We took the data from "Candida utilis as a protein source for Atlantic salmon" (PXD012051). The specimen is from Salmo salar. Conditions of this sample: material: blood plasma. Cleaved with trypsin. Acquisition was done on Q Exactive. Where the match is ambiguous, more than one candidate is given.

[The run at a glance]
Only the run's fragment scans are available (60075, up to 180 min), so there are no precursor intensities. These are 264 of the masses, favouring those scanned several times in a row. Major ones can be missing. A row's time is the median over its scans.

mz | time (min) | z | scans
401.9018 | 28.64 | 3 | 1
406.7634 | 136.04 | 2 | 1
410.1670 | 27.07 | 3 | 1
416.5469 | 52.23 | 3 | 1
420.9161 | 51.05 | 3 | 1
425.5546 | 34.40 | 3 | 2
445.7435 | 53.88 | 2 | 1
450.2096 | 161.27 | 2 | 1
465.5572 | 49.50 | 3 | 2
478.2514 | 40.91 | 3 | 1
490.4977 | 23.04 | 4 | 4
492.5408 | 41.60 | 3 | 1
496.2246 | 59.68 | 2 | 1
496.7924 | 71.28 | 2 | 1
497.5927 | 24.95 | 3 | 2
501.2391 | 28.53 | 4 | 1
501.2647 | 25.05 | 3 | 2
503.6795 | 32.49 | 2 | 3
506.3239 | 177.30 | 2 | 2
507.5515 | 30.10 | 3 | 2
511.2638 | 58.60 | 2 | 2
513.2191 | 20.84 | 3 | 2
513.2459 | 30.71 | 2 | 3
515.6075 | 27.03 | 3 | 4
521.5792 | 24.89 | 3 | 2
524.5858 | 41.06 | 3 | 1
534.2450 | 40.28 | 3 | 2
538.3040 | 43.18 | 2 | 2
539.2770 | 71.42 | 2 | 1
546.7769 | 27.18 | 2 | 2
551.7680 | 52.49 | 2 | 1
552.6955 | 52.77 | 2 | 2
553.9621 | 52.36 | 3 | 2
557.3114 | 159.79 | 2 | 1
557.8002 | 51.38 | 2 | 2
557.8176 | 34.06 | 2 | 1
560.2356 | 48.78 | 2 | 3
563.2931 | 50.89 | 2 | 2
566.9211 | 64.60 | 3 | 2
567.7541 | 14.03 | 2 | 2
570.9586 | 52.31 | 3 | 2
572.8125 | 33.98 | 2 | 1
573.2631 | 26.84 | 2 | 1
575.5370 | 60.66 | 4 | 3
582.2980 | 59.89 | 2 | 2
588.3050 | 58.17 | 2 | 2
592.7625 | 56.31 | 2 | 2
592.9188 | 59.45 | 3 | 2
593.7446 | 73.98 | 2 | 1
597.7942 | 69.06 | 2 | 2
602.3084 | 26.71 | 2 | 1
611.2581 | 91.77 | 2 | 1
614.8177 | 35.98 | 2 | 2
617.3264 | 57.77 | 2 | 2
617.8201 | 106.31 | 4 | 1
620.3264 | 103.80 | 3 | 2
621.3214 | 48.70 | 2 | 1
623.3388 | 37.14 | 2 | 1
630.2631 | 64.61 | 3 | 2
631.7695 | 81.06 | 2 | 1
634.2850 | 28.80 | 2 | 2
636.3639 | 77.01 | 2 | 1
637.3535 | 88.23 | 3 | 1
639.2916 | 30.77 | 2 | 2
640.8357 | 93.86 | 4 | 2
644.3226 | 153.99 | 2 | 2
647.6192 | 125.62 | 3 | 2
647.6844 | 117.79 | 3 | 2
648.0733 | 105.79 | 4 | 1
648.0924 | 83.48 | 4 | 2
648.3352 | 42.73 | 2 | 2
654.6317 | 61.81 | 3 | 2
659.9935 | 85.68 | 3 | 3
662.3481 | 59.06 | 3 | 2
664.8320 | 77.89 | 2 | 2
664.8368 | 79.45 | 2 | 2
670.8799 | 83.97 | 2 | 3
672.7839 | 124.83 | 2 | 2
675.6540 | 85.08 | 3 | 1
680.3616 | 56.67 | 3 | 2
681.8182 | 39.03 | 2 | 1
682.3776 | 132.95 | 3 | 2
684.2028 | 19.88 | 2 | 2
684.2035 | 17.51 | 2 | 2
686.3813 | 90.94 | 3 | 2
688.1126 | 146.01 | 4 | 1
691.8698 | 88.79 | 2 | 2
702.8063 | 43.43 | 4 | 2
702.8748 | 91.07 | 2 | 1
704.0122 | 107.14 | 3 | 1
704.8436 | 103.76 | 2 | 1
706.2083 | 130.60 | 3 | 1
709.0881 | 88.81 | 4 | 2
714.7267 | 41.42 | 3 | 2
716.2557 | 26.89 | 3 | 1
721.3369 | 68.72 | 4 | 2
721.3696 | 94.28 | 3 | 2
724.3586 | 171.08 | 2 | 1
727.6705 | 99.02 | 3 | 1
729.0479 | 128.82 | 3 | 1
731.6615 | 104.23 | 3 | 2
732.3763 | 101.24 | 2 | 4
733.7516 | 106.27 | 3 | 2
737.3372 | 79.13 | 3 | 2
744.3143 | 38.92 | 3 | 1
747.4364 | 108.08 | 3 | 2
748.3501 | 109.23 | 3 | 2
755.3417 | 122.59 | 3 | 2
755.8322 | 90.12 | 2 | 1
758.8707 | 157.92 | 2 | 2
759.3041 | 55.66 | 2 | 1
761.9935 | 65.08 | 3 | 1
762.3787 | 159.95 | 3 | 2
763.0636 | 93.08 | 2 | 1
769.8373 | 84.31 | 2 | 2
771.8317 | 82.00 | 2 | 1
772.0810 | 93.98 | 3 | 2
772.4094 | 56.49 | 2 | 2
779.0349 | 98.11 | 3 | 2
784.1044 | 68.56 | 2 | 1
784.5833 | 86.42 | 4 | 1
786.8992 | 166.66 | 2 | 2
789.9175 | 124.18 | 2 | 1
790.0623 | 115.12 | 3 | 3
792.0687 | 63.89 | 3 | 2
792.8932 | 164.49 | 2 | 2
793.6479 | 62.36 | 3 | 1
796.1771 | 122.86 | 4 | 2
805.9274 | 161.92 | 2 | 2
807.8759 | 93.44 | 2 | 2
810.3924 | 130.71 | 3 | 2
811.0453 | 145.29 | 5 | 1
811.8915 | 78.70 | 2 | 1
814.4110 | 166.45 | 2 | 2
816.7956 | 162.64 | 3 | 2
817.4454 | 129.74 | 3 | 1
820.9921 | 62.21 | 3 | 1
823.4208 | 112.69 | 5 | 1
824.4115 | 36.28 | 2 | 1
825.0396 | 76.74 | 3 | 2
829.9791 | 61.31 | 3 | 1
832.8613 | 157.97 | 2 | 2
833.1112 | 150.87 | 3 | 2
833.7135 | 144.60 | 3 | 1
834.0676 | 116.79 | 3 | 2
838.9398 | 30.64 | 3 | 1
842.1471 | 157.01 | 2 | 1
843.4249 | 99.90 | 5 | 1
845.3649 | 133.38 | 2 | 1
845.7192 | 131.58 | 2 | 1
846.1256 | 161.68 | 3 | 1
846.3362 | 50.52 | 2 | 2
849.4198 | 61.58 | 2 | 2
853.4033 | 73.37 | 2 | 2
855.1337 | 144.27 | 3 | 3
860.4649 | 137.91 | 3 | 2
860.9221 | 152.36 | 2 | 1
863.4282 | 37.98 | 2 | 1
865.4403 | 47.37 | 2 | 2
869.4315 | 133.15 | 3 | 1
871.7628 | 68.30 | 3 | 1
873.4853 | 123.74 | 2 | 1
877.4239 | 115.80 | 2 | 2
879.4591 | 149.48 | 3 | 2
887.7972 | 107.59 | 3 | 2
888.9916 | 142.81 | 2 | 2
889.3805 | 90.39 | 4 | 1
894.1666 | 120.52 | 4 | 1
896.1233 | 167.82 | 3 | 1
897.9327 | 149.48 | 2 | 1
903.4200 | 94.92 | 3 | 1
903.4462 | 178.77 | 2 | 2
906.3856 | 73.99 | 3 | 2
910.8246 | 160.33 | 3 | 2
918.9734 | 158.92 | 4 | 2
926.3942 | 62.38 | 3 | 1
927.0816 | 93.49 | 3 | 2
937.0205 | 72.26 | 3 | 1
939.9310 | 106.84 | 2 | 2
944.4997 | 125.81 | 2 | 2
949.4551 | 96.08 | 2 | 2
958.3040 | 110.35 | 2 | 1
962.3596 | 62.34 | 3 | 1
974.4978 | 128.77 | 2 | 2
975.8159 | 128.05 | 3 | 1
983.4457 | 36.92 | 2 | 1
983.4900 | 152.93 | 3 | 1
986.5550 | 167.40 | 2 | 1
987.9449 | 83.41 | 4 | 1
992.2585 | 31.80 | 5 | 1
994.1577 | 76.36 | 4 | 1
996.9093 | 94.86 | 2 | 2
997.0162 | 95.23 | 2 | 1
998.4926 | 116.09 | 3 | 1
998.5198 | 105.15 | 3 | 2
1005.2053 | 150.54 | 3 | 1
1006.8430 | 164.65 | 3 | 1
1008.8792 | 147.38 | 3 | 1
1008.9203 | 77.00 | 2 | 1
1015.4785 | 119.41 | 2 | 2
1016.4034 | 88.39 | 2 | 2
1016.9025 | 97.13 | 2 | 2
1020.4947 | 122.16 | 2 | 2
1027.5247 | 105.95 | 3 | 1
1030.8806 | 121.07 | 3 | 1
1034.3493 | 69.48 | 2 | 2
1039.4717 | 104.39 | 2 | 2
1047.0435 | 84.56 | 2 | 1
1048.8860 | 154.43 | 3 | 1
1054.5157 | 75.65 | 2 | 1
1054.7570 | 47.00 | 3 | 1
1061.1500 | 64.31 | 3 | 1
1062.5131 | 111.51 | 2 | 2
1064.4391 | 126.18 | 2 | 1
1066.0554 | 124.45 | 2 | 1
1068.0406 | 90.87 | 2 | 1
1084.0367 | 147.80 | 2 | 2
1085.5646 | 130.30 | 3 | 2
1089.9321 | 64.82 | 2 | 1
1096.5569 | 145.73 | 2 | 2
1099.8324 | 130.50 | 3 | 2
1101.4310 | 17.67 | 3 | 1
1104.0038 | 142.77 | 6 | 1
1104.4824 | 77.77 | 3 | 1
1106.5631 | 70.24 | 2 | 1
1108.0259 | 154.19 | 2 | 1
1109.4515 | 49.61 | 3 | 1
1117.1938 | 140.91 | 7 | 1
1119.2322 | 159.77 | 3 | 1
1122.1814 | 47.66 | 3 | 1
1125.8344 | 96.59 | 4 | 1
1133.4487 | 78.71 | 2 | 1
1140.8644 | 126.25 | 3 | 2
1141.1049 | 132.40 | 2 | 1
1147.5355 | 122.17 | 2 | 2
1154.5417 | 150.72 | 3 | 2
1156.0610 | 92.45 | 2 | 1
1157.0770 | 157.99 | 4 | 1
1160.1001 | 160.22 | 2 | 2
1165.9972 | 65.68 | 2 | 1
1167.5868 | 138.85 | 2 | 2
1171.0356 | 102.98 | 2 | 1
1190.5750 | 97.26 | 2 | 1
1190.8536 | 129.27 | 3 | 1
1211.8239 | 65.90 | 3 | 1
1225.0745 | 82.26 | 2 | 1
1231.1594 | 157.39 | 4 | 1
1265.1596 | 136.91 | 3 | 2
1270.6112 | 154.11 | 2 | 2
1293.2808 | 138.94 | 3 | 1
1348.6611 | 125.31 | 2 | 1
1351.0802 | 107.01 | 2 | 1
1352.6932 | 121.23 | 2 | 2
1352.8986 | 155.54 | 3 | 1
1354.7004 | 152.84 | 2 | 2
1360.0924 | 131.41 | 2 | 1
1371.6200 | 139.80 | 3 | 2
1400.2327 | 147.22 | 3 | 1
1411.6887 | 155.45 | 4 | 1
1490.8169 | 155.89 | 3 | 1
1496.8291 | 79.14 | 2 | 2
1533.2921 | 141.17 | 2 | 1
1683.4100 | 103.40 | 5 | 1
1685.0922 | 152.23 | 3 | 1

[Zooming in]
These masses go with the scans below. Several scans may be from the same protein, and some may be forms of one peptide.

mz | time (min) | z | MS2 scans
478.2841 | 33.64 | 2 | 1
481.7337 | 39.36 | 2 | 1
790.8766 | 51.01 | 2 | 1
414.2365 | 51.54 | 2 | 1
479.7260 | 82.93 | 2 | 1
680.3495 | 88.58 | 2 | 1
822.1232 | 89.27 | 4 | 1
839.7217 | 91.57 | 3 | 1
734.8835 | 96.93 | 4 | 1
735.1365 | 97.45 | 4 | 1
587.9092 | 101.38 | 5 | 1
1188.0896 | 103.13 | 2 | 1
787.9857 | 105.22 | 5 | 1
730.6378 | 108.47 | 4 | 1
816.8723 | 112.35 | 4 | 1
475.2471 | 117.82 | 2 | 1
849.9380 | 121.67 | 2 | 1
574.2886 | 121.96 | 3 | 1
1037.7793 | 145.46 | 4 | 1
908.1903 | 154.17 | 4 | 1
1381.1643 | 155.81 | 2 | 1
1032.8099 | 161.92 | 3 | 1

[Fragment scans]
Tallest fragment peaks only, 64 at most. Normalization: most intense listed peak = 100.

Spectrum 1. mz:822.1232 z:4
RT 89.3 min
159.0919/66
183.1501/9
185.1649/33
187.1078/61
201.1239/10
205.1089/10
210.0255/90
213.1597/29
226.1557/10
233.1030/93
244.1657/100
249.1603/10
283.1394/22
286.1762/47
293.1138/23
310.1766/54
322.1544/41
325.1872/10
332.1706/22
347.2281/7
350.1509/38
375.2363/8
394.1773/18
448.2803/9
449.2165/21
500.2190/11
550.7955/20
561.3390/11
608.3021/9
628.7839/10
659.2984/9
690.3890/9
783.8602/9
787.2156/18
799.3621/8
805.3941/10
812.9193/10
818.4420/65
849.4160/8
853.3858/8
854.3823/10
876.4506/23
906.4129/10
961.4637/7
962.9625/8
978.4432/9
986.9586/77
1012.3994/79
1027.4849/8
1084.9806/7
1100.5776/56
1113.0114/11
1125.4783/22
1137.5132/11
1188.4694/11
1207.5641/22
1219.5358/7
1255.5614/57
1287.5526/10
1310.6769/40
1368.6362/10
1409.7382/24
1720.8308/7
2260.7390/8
Likeliest peptide: VYWYLM(+15.99)GMGNEIDIHTAHFHGHSFDYK at M+1 (toss-up); or VYWYLMGM(+15.99)GNEIDIHTAHFHGHSFDYK at M+1 (long shot)
Fragment annotation for the first candidate: immonium W (159.0919), y2 (310.1766), b3 (449.2165), y10-H2O 2+ (628.7839), y5 (659.2984), y13-NH3 2+ (783.8602), y7 (853.3858), b6-H2O (854.3823), y15 2+ (906.4129), y16 2+ (962.9625), y17 2+ (1027.4849), y19 2+ (1113.0114), y9 (1137.5132), b20-H2O 2+ (1207.5641)

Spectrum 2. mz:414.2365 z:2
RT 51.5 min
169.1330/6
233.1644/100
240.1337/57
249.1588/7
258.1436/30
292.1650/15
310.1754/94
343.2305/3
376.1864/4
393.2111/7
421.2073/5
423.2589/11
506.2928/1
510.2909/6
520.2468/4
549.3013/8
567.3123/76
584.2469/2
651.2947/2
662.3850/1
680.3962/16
Likeliest peptide: FIGSIYK (near certain)
Fragment annotation: a2 (233.1644), internal IGS-H2O (240.1337), internal IGS (258.1436), y2-H2O (292.1650), y2 (310.1754), internal GSIY (421.2073), y3 (423.2589), y4 (510.2909), y5-H2O (549.3013), y5 (567.3123), y6-H2O (662.3850), y6 (680.3962)

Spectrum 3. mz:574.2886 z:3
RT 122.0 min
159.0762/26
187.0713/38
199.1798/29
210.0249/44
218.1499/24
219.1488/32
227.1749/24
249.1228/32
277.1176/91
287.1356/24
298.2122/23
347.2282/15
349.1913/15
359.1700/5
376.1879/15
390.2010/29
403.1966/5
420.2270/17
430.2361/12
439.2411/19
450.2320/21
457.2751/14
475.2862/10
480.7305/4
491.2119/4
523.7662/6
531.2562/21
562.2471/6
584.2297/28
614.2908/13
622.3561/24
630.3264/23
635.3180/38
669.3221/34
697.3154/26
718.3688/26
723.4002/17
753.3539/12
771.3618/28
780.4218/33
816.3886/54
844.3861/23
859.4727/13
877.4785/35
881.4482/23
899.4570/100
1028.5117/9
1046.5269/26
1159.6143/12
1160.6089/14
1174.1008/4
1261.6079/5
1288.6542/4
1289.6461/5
Likeliest peptide: no peptide assigned

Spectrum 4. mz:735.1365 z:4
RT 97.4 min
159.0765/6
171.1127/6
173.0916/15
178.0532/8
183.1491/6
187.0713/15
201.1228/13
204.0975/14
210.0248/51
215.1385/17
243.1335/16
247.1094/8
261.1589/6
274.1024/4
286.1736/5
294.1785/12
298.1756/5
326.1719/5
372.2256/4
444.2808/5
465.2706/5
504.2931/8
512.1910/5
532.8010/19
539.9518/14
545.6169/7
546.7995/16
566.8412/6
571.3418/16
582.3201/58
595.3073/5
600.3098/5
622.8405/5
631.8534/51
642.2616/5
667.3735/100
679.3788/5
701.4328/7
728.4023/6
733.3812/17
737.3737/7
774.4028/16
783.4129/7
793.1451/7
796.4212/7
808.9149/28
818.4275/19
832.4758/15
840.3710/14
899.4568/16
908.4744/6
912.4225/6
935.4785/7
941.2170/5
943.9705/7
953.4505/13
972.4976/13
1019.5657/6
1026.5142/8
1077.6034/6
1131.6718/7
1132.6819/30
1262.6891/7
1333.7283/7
Likeliest peptide: SADMQHLGILGPM(+15.99)IHADIGDKVNIVFK at M+2 (likely)
Fragment annotation: b2 (159.0765), b3 (274.1024), y2 (294.1785), y10 2+ (566.8412), y13 2+ (728.4023), b8 (840.3710), b9 (953.4505), y10 (1132.6819)

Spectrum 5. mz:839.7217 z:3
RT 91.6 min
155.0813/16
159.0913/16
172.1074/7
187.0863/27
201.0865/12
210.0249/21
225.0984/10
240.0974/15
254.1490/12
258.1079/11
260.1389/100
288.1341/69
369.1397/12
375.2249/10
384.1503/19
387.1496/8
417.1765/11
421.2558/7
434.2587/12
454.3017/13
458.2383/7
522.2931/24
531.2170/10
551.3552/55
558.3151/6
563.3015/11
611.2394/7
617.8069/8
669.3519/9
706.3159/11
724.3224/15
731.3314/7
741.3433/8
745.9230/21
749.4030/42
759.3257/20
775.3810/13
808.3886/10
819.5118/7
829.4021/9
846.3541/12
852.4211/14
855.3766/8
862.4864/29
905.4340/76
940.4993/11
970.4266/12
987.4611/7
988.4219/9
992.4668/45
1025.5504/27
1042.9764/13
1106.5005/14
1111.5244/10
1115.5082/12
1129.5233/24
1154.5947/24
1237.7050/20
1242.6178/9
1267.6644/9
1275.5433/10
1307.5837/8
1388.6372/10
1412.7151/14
Likeliest peptide: TWEQEMYHGLIHSPGNDFIDK (near certain)
Fragment annotation: internal PG (155.0813), immonium W (159.0913), internal HS (225.0984), internal EQ-H2O (240.0974), internal EQ (258.1079), a2 (260.1389), b2 (288.1341), internal EQE-H2O (369.1397), y3 (375.2249), internal PGND (384.1503), internal EQE (387.1496), b3 (417.1765), internal HGLI (421.2558), y4 (522.2931), internal PGNDF (531.2170), y12-H2O 2+ (669.3519), y14 2+ (775.3810), y7 (808.3886), b14 2+ (855.3766), y8 (905.4340), y9 (992.4668), y19-H2O 2+ (1106.5005), y10-H2O (1111.5244), y19 2+ (1115.5082), y10 (1129.5233), y11 (1242.6178), b10 (1275.5433), b11 (1388.6372), y13 (1412.7151)

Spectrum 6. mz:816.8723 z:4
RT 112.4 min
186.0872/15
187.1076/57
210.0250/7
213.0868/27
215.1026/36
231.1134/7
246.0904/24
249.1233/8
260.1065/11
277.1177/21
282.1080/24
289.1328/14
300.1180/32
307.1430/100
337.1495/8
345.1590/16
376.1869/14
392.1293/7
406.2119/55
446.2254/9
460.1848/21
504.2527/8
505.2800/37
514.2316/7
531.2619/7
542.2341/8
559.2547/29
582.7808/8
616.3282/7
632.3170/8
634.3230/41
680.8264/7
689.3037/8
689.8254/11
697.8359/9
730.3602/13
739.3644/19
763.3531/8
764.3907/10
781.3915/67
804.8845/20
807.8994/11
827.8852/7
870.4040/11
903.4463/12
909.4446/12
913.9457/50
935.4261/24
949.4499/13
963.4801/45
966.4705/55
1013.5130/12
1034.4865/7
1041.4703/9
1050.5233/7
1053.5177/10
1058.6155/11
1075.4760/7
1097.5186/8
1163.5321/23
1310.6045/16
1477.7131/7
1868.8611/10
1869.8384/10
Likeliest peptide: DVMNVFPHISHTVMMEPDSMGQFEVVC(+57.02)K (near certain)
Fragment annotation: internal GQ (186.0872), a2 (187.1076), internal PD (213.0868), b2 (215.1026), internal MN (246.0904), internal FE-CO (249.1233), internal VC(+57.02) (260.1065), internal FE (277.1177), internal PDS-H2O (282.1080), y2-H2O (289.1328), internal PDS (300.1180), y2 (307.1430), internal VMN (345.1590), internal FEV (376.1869), internal MME (392.1293), y3 (406.2119), y7-H2O 2+ (446.2254), b4 (460.1848), y4 (505.2800), a5 (531.2619), b5 (559.2547), y5 (634.3230), b12-H2O 2+ (680.8264), b12 2+ (689.8254), b13-H2O 2+ (730.3602), b13 2+ (739.3644), y6 (781.3915), b14 2+ (804.8845), b15 2+ (870.4040), y7 (909.4446), y8-NH3 (949.4499), y8 (966.4705), b9 (1053.5177), b19-H2O 2+ (1075.4760), y9 (1097.5186), b13 (1477.7131), b16 (1868.8611)

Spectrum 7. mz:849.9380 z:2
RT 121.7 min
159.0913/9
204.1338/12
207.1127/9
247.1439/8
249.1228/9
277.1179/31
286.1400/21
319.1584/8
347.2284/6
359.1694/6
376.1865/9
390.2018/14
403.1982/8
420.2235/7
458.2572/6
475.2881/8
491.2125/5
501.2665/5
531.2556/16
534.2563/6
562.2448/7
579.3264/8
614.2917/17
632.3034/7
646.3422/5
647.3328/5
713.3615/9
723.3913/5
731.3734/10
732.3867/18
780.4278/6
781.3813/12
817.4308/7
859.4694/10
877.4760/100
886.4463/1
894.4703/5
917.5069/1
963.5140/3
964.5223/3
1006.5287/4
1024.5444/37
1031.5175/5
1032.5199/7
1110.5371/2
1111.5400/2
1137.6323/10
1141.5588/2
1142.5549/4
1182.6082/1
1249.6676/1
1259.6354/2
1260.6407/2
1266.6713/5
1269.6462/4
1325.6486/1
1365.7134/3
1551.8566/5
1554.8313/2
Likeliest peptide: ADVFELFPGTFQTVK (near certain)
Fragment annotation: internal VF (247.1439), internal TF (249.1228), internal FE (277.1179), b3 (286.1400), y3 (347.2284), internal VFE (376.1865), internal FEL (390.2018), internal FPGT (403.1982), y4-NH3 (458.2572), y4 (475.2881), internal DVFE (491.2125), internal PGTFQ (531.2556), a5 (534.2563), b5 (562.2448), internal PGTFQT (632.3034), y6 (723.3913), y7 (780.4278), y8-H2O (859.4694), y8 (877.4760), y9-H2O (1006.5287), y9 (1024.5444), y10 (1137.6323), y11 (1266.6713)

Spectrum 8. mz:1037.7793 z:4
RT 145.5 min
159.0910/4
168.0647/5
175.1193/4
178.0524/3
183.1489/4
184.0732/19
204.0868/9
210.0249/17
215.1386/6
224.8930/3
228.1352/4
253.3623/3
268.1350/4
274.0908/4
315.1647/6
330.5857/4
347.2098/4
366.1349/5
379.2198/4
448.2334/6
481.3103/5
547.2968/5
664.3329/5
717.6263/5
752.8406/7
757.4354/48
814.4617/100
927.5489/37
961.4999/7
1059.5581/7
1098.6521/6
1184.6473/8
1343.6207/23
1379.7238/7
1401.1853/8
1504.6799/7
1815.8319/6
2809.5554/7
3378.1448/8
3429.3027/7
Likeliest peptide: TAGPTDKQETC(+57.02)SVGAYYSTVNVIKDLYSGLIGPLVIC(+57.02)R at M+2 (toss-up)
Fragment annotation: y1 (175.1193), internal VGA (228.1352), internal TVN (315.1647), y6 2+ (379.2198), y3 (448.2334), y4 (547.2968), y6 (757.4354), y7 (814.4617), y8 (927.5489), b25 2+ (1343.6207)

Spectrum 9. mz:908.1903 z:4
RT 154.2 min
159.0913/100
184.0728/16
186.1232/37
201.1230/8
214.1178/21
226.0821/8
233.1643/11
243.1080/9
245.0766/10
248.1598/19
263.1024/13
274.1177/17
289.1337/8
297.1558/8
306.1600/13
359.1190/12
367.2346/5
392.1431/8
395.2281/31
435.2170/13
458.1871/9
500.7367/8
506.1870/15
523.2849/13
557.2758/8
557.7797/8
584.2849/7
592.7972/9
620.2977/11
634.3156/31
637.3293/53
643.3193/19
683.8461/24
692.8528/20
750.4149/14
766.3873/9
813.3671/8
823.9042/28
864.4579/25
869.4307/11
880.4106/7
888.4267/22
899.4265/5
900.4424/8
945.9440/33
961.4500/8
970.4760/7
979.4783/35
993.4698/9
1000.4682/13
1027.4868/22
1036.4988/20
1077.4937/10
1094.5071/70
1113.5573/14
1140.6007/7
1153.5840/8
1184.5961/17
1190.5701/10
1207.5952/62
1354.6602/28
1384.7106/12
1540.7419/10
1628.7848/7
Likeliest peptide: NVNKEFHMLATVFDENLSWFLDDNINQFTK (near certain)
Fragment annotation: immonium W (159.0913), a2 (186.1232), internal TV (201.1230), b2 (214.1178), internal NQ (243.1080), internal DE (245.0766), y2 (248.1598), internal FD (263.1024), internal SW (274.1177), internal DEN (359.1190), internal FDE (392.1431), y3 (395.2281), b7 2+ (435.2170), internal LDDN (458.1871), b8 2+ (500.7367), internal FDEN (506.1870), y4 (523.2849), b9 2+ (557.2758), b9 2+ M+1 (557.7797), b10-NH3 2+ (584.2849), b10 2+ (592.7972), y5-NH3 (620.2977), b11-H2O 2+ (634.3156), y5 (637.3293), b11 2+ (643.3193), b12-H2O 2+ (683.8461), b12 2+ (692.8528), y6 (750.4149), b13 2+ (766.3873), b14 2+ (823.9042), y7 (864.4579), b7 (869.4307), b15 2+ (888.4267), y8 (979.4783), b17-NH3 2+ (993.4698), b8 (1000.4682), b26 3+ (1036.4988), y9-NH3 (1077.4937), y9 (1094.5071), b9 (1113.5573), b10 (1184.5961), y10-NH3 (1190.5701), y10 (1207.5952), y11 (1354.6602), b12 (1384.7106), y12 (1540.7419), b14-H2O (1628.7848)

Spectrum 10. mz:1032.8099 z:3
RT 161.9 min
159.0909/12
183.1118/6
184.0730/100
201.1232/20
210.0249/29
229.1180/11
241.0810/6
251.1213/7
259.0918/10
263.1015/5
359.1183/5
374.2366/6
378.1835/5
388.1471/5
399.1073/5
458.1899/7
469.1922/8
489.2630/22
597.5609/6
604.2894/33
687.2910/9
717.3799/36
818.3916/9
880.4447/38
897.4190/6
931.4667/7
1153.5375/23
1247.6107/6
Likeliest peptide: EVEEFALLFMVFDENESWYLDDNIK at M+1 (toss-up); or EVEEFALLFMVFDEN(+0.98)ESWYLDDNIK (long shot)
Fragment annotation for the first candidate: immonium W (159.0909), a2 (201.1232), b2 (229.1180), internal EE-H2O (241.0810), internal EE (259.0918), internal FD (263.1015), internal DEN (359.1183), y3 (374.2366), internal FMV (378.1835), b4-H2O (469.1922), y4 (489.2630), y5 (604.2894), b6-H2O (687.2910), y6 (717.3799), b7 (818.3916), y7 (880.4447), b8 (931.4667), y9 (1153.5375)

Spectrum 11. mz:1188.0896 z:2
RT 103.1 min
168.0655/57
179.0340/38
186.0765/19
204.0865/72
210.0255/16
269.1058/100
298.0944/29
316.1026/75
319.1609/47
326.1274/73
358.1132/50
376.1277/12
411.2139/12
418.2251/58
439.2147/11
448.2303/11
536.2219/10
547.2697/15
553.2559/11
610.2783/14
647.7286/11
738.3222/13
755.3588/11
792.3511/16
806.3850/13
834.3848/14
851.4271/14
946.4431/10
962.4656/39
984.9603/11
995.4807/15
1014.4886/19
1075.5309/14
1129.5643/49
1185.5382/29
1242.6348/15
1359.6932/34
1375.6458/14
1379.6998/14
Likeliest peptide: MHGINGQLYGNLLGLNMEVGDK at M+2 (near certain)
Fragment annotation: b2 (269.1058), y3 (319.1609), b3 (326.1274), a4 (411.2139), y4 (418.2251), b4 (439.2147), b5-NH3 (536.2219), y5 (547.2697), b5 (553.2559), b6 (610.2783), b7 (738.3222), y7 (792.3511), b8-NH3 (834.3848), b8 (851.4271), y9 (962.4656), b9 (1014.4886), y10 (1075.5309), b11 (1185.5382), y13 (1359.6932)

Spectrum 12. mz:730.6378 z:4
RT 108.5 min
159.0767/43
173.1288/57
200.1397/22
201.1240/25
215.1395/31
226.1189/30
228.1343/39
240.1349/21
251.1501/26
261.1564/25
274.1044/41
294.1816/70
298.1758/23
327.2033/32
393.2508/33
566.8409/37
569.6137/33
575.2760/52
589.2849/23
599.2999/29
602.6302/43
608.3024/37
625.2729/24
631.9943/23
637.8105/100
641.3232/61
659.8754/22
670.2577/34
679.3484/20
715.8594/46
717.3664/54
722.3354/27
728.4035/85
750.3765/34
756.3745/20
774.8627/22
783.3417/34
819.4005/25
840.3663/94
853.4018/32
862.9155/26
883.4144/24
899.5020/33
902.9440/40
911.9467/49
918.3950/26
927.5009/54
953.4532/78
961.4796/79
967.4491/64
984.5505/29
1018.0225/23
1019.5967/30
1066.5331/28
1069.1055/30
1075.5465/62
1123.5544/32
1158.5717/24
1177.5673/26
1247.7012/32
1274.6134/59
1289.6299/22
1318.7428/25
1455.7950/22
Likeliest peptide: SADMQHLGILGPMIHADIGDKVNIVFK (near certain)
Fragment annotation: b2 (159.0767), b3 (274.1044), y2 (294.1816), internal VNI (327.2033), y3 (393.2508), y10 2+ (566.8409), y12 2+ (659.8754), b6 (670.2577), y13 2+ (728.4035), b7 (783.3417), b8 (840.3663), y17 2+ (927.5009), b9 (953.4532), y9 (1019.5967), b10 (1066.5331), y20 2+ (1069.1055), b11 (1123.5544), y11 (1247.7012), y12 (1318.7428), y13 (1455.7950)

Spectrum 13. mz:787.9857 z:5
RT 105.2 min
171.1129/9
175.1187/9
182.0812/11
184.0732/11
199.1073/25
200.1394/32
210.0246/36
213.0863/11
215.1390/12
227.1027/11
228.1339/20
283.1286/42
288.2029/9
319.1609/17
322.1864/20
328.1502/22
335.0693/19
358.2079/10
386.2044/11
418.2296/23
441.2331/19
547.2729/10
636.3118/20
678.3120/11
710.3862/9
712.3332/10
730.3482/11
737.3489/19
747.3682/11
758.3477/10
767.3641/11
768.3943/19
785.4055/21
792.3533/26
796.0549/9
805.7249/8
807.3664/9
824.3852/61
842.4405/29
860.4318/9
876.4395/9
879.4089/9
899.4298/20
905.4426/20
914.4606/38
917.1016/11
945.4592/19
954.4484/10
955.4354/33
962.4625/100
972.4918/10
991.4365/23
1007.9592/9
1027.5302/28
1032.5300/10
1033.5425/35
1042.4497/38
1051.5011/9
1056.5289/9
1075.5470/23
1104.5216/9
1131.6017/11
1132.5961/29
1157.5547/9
Likeliest peptide: NIKEDEDFIESNKMHGINGQLYGNLLGLNMEVGDK at M+1 (likely); or NIKEDEDFIESNKMHGIN(+0.98)GQLYGNLLGLNMEVGDK (long shot)
Fragment annotation for the first candidate: a2 (200.1394), b2 (228.1339), y3 (319.1609), y4 (418.2296), y5 (547.2729), y6 (678.3120), b20 3+ (767.3641), y7 (792.3533), y8 (905.4426), y9 (962.4625), b8 (991.4365), y10 (1075.5470), b9 (1104.5216)

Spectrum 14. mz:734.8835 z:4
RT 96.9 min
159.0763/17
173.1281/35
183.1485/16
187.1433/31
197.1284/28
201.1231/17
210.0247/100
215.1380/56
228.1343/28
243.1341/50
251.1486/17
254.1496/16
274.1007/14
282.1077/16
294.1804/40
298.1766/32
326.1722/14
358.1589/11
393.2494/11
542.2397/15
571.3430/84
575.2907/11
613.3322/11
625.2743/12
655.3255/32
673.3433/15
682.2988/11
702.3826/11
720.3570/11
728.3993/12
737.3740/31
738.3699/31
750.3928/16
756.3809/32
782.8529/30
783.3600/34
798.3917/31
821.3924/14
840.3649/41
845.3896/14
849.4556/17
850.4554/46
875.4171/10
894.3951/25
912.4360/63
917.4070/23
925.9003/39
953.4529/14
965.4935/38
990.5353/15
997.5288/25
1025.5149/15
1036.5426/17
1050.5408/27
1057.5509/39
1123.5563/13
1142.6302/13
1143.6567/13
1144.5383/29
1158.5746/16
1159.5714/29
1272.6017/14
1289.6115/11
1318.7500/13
Likeliest peptide: SADMQHLGILGPM(+15.99)IHADIGDKVNIVFK at M+1 (likely); or SADMQHLGILGP(+15.99)MIHADIGDKVNIVFK at M+1 (long shot)
Fragment annotation for the first candidate: b2 (159.0763), y3 2+ (197.1284), b3 (274.1007), y2 (294.1804), y3 (393.2494), y13 2+ (728.3993), b8 (840.3649), y15-H2O 2+ (849.4556), b9 (953.4529), b11 (1123.5563), b22 2+ (1158.5746), y12 (1318.7500)

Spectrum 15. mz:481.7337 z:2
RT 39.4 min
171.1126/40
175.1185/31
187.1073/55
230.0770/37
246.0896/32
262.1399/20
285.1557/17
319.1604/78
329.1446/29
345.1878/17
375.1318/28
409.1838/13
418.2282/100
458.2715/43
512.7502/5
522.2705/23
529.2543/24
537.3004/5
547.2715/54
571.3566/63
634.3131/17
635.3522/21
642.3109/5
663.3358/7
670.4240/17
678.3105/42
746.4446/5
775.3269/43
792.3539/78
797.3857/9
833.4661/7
Likeliest peptide: GLNMEVGDK (near certain)
Fragment annotation: b2 (171.1126), internal NM (246.0896), y2 (262.1399), b3 (285.1557), y3 (319.1604), internal NME (375.1318), y4 (418.2282), y5 (547.2715), y6 (678.3105), y7-NH3 (775.3269), y7 (792.3539)

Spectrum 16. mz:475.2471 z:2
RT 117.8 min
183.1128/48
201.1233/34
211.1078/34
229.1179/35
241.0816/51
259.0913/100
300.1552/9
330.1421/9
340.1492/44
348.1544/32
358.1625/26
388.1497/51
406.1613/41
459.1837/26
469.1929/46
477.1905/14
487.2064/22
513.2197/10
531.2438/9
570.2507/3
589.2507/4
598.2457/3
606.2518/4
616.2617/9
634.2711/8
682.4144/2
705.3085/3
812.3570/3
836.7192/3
Likeliest peptide: EVEEFALL (near certain)
Fragment annotation: a2 (201.1233), b2-H2O (211.1078), b2 (229.1179), internal EFA-H2O (330.1421), b3-H2O (340.1492), internal EFA (348.1544), b3 (358.1625), internal EEF-H2O (388.1497), internal EEF (406.1613), b4-H2O (469.1929), b4 (487.2064), b5-H2O (616.2617), b5 (634.2711), b6 (705.3085)

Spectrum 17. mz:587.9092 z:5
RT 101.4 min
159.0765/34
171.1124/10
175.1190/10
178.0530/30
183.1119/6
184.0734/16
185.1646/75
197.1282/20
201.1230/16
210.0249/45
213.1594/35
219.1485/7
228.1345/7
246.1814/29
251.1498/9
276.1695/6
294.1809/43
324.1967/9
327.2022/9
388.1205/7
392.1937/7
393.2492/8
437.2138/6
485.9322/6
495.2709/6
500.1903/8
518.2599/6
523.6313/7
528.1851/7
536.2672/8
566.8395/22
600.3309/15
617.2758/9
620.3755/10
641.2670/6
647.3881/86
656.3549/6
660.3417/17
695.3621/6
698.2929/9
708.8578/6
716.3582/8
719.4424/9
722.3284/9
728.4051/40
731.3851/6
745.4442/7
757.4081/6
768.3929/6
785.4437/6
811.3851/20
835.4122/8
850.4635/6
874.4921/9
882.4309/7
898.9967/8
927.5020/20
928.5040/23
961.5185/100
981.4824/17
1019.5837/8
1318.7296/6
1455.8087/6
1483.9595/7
Compared with scan 12, this peptide measures about 15.99 Da heavier. Shared peaks include scan 12's y2, y3, y9, y10 2+, y12, y13, y13 2+ and y17 2+.
Likeliest peptide: SADM(+15.99)QHLGILGPMIHADIGDKVNIVFK (near certain)
Fragment annotation: b2 (159.0765), y3 2+ (197.1282), y2-H2O (276.1695), y2 (294.1809), internal VNI (327.2022), y3 (393.2492), internal IHAD (437.2138), y13 3+ (485.9322), y14 3+ (523.6313), internal DM(+15.99)QH (528.1851), y10 2+ (566.8395), y5 (620.3755), y18 3+ (656.3549), y6 (719.4424), y13 2+ (728.4051), y15 2+ (850.4635), y16 2+ (898.9967), y17 2+ (927.5020), y9 (1019.5837), y12 (1318.7296), y13 (1455.8087)

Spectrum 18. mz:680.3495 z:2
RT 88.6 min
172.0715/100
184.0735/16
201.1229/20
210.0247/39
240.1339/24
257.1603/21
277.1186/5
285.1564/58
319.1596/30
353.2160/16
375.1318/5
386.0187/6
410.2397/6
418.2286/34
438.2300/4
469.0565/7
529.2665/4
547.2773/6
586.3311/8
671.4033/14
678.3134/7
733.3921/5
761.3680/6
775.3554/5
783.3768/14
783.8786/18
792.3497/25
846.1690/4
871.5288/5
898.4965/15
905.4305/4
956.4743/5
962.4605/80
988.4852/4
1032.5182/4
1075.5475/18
Against scan 15, this peptide measures about 397.23 Da heavier. Recurring here: that scan's y3, y4, y5, y6 and y7.
Likeliest peptide: GNLLGLNMEVGDK (near certain)
Fragment annotation: b2 (172.0715), a3 (257.1603), b3 (285.1564), y3 (319.1596), internal NME (375.1318), y4 (418.2286), b5-NH3 (438.2300), y5-H2O (529.2665), y5 (547.2773), y6 (678.3134), y7 (792.3497), y8 (905.4305), y9 (962.4605), y10 (1075.5475)

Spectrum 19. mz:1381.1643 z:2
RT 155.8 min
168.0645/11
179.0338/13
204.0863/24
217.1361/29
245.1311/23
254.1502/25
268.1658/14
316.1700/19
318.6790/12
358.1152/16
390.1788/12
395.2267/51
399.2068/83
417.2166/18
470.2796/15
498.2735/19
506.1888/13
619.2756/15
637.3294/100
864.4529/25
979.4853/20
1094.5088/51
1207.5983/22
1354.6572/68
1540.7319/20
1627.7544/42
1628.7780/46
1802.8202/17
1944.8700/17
Compared with scan 9, this peptide measures about 868.42 Da lighter. The peaks in common include that scan's y3, y5, y7, y8, y9, y10, y11 and y12. Moved by the same mass: that scan's b10 to 316.1700 (b3 here).
Likeliest peptide: MLATVFDENLSWFLDDNINQFTK (near certain)
Fragment annotation: a2 (217.1361), b2 (245.1311), b3 (316.1700), internal NQF (390.1788), y3 (395.2267), b4-H2O (399.2068), b4 (417.2166), b5-H2O (498.2735), internal FDEN (506.1888), y5 (637.3294), y7 (864.4529), y8 (979.4853), y9 (1094.5088), y10 (1207.5983), y11 (1354.6572), y12 (1540.7319), y13 (1627.7544)

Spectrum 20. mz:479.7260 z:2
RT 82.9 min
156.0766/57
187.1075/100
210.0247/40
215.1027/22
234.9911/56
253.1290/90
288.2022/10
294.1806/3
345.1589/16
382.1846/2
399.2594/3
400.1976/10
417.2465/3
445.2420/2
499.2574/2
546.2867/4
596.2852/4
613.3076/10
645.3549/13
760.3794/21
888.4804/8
Likeliest peptide: DVMNVFPH (near certain)
Fragment annotation: y1 (156.0766), a2 (187.1075), b2 (215.1027), y2 (253.1290), internal VMN (345.1589), y3-H2O (382.1846), y3 (400.1976), y5-NH3 (596.2852), y5 (613.3076)

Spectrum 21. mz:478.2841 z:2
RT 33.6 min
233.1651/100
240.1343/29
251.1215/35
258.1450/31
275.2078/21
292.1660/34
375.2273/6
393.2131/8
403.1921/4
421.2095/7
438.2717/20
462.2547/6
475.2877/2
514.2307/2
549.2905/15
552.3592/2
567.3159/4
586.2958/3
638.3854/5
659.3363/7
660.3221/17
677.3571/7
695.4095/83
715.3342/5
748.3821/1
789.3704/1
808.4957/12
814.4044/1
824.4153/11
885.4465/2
Compared with scan 2, this peptide measures about 128.10 Da heavier. Shifted by that mass: that scan's y2 to 438.2717 (y3 here), y4 to 638.3854 (y5 here), y5 to 695.4095 (y6 here), y6 to 808.4957 (y7 here).
Likeliest peptide: FIGSIYKK (near certain)
Fragment annotation: a2 (233.1651), internal IGS-H2O (240.1343), internal IGS (258.1450), y2 (275.2078), internal YK (292.1660), internal GSIY (421.2095), y3 (438.2717), y5 (638.3854), y6 (695.4095), y7 (808.4957)

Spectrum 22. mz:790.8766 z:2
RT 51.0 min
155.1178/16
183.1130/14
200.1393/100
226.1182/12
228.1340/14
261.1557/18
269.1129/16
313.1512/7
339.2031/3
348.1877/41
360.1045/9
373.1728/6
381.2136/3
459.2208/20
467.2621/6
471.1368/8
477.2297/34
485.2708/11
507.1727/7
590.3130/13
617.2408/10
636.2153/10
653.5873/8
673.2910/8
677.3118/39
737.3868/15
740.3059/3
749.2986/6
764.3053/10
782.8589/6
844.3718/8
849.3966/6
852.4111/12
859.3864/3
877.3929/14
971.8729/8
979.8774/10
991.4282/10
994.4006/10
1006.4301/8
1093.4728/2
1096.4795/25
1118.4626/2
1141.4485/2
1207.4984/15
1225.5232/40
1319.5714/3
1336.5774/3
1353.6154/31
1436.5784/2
Likeliest peptide: NIKEDEDFIESNK (near certain)
Fragment annotation: a2 (200.1393), b2 (228.1340), y2 (261.1557), b3-NH3 (339.2031), y3 (348.1877), internal DED (360.1045), internal KED (373.1728), y4-H2O (459.2208), b4-H2O (467.2621), y4 (477.2297), b4 (485.2708), internal DEDF (507.1727), y5 (590.3130), y11 2+ (677.3118), y6 (737.3868), b7 (844.3718), y7 (852.4111), b8 (991.4282), y9 (1096.4795), y10 (1225.5232), y11 (1353.6154)

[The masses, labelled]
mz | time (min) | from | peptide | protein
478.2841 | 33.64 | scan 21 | FIGSIYKK | ferroxidase (A0A1S3KL83)
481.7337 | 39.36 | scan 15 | GLNMEVGDK | ferroxidase (A0A1S3KL83)
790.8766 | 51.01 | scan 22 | NIKEDEDFIESNK | ferroxidase (A0A1S3KL83)
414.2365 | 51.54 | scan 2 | FIGSIYK | ferroxidase (A0A1S3KL83)
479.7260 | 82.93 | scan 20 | DVMNVFPH | ferroxidase (A0A1S3KL83)
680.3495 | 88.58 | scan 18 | GNLLGLNMEVGDK | ferroxidase (A0A1S3KL83)
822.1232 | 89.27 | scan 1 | VYWYLM(+15.99)GMGNEIDIHTAHFHGHSFDYK at M+1 (site uncertain) | ferroxidase (A0A1S3KL83)
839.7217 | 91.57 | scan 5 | TWEQEMYHGLIHSPGNDFIDK | ferroxidase (A0A1S3KL83)
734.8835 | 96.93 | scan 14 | SADMQHLGILGPM(+15.99)IHADIGDKVNIVFK at M+1 (site uncertain) | ferroxidase (A0A1S3KL83)
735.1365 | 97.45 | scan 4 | SADMQHLGILGPM(+15.99)IHADIGDKVNIVFK at M+2 (uncertain) | ferroxidase (A0A1S3KL83), if the peptide is right
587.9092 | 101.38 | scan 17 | SADM(+15.99)QHLGILGPMIHADIGDKVNIVFK | ferroxidase (A0A1S3KL83)
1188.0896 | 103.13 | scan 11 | MHGINGQLYGNLLGLNMEVGDK at M+2 | ferroxidase (A0A1S3KL83)
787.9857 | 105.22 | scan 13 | NIKEDEDFIESNKMHGINGQLYGNLLGLNMEVGDK at M+1 (uncertain) | ferroxidase (A0A1S3KL83), if the peptide is right
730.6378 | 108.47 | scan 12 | SADMQHLGILGPMIHADIGDKVNIVFK | ferroxidase (A0A1S3KL83)
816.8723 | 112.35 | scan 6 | DVMNVFPHISHTVMMEPDSMGQFEVVC(+57.02)K | ferroxidase (A0A1S3KL83)
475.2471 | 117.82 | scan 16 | EVEEFALL | ferroxidase (A0A1S3KL83)
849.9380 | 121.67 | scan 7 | ADVFELFPGTFQTVK | ferroxidase (A0A1S3KL83)
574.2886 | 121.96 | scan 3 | no label | -
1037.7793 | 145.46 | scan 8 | TAGPTDKQETC(+57.02)SVGAYYSTVNVIKDLYSGLIGPLVIC(+57.02)R at M+2 (uncertain) | ferroxidase (A0A1S3KL83), if the peptide is right
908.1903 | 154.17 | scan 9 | NVNKEFHMLATVFDENLSWFLDDNINQFTK | ferroxidase (A0A1S3KL83)
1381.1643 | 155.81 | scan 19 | MLATVFDENLSWFLDDNINQFTK | ferroxidase (A0A1S3KL83)
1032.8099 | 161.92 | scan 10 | EVEEFALLFMVFDENESWYLDDNIK at M+1 (uncertain) | ferroxidase (A0A1S3KL83)

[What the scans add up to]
- Scans 1, 2, 5, 6, 7, 9, 10, 11, 12, 14, 15, 16, 17, 18, 19, 20, 21 and 22: 16 peptides of ferroxidase (cp, A0A1S3KL83). These scans cover residues 627-656, 727-754, 804-824, 828-835, 853-879, 967-991, 1000-1061 and 1069-1083 of its 1122 residues. Scans 4, 8 and 13 may belong here too.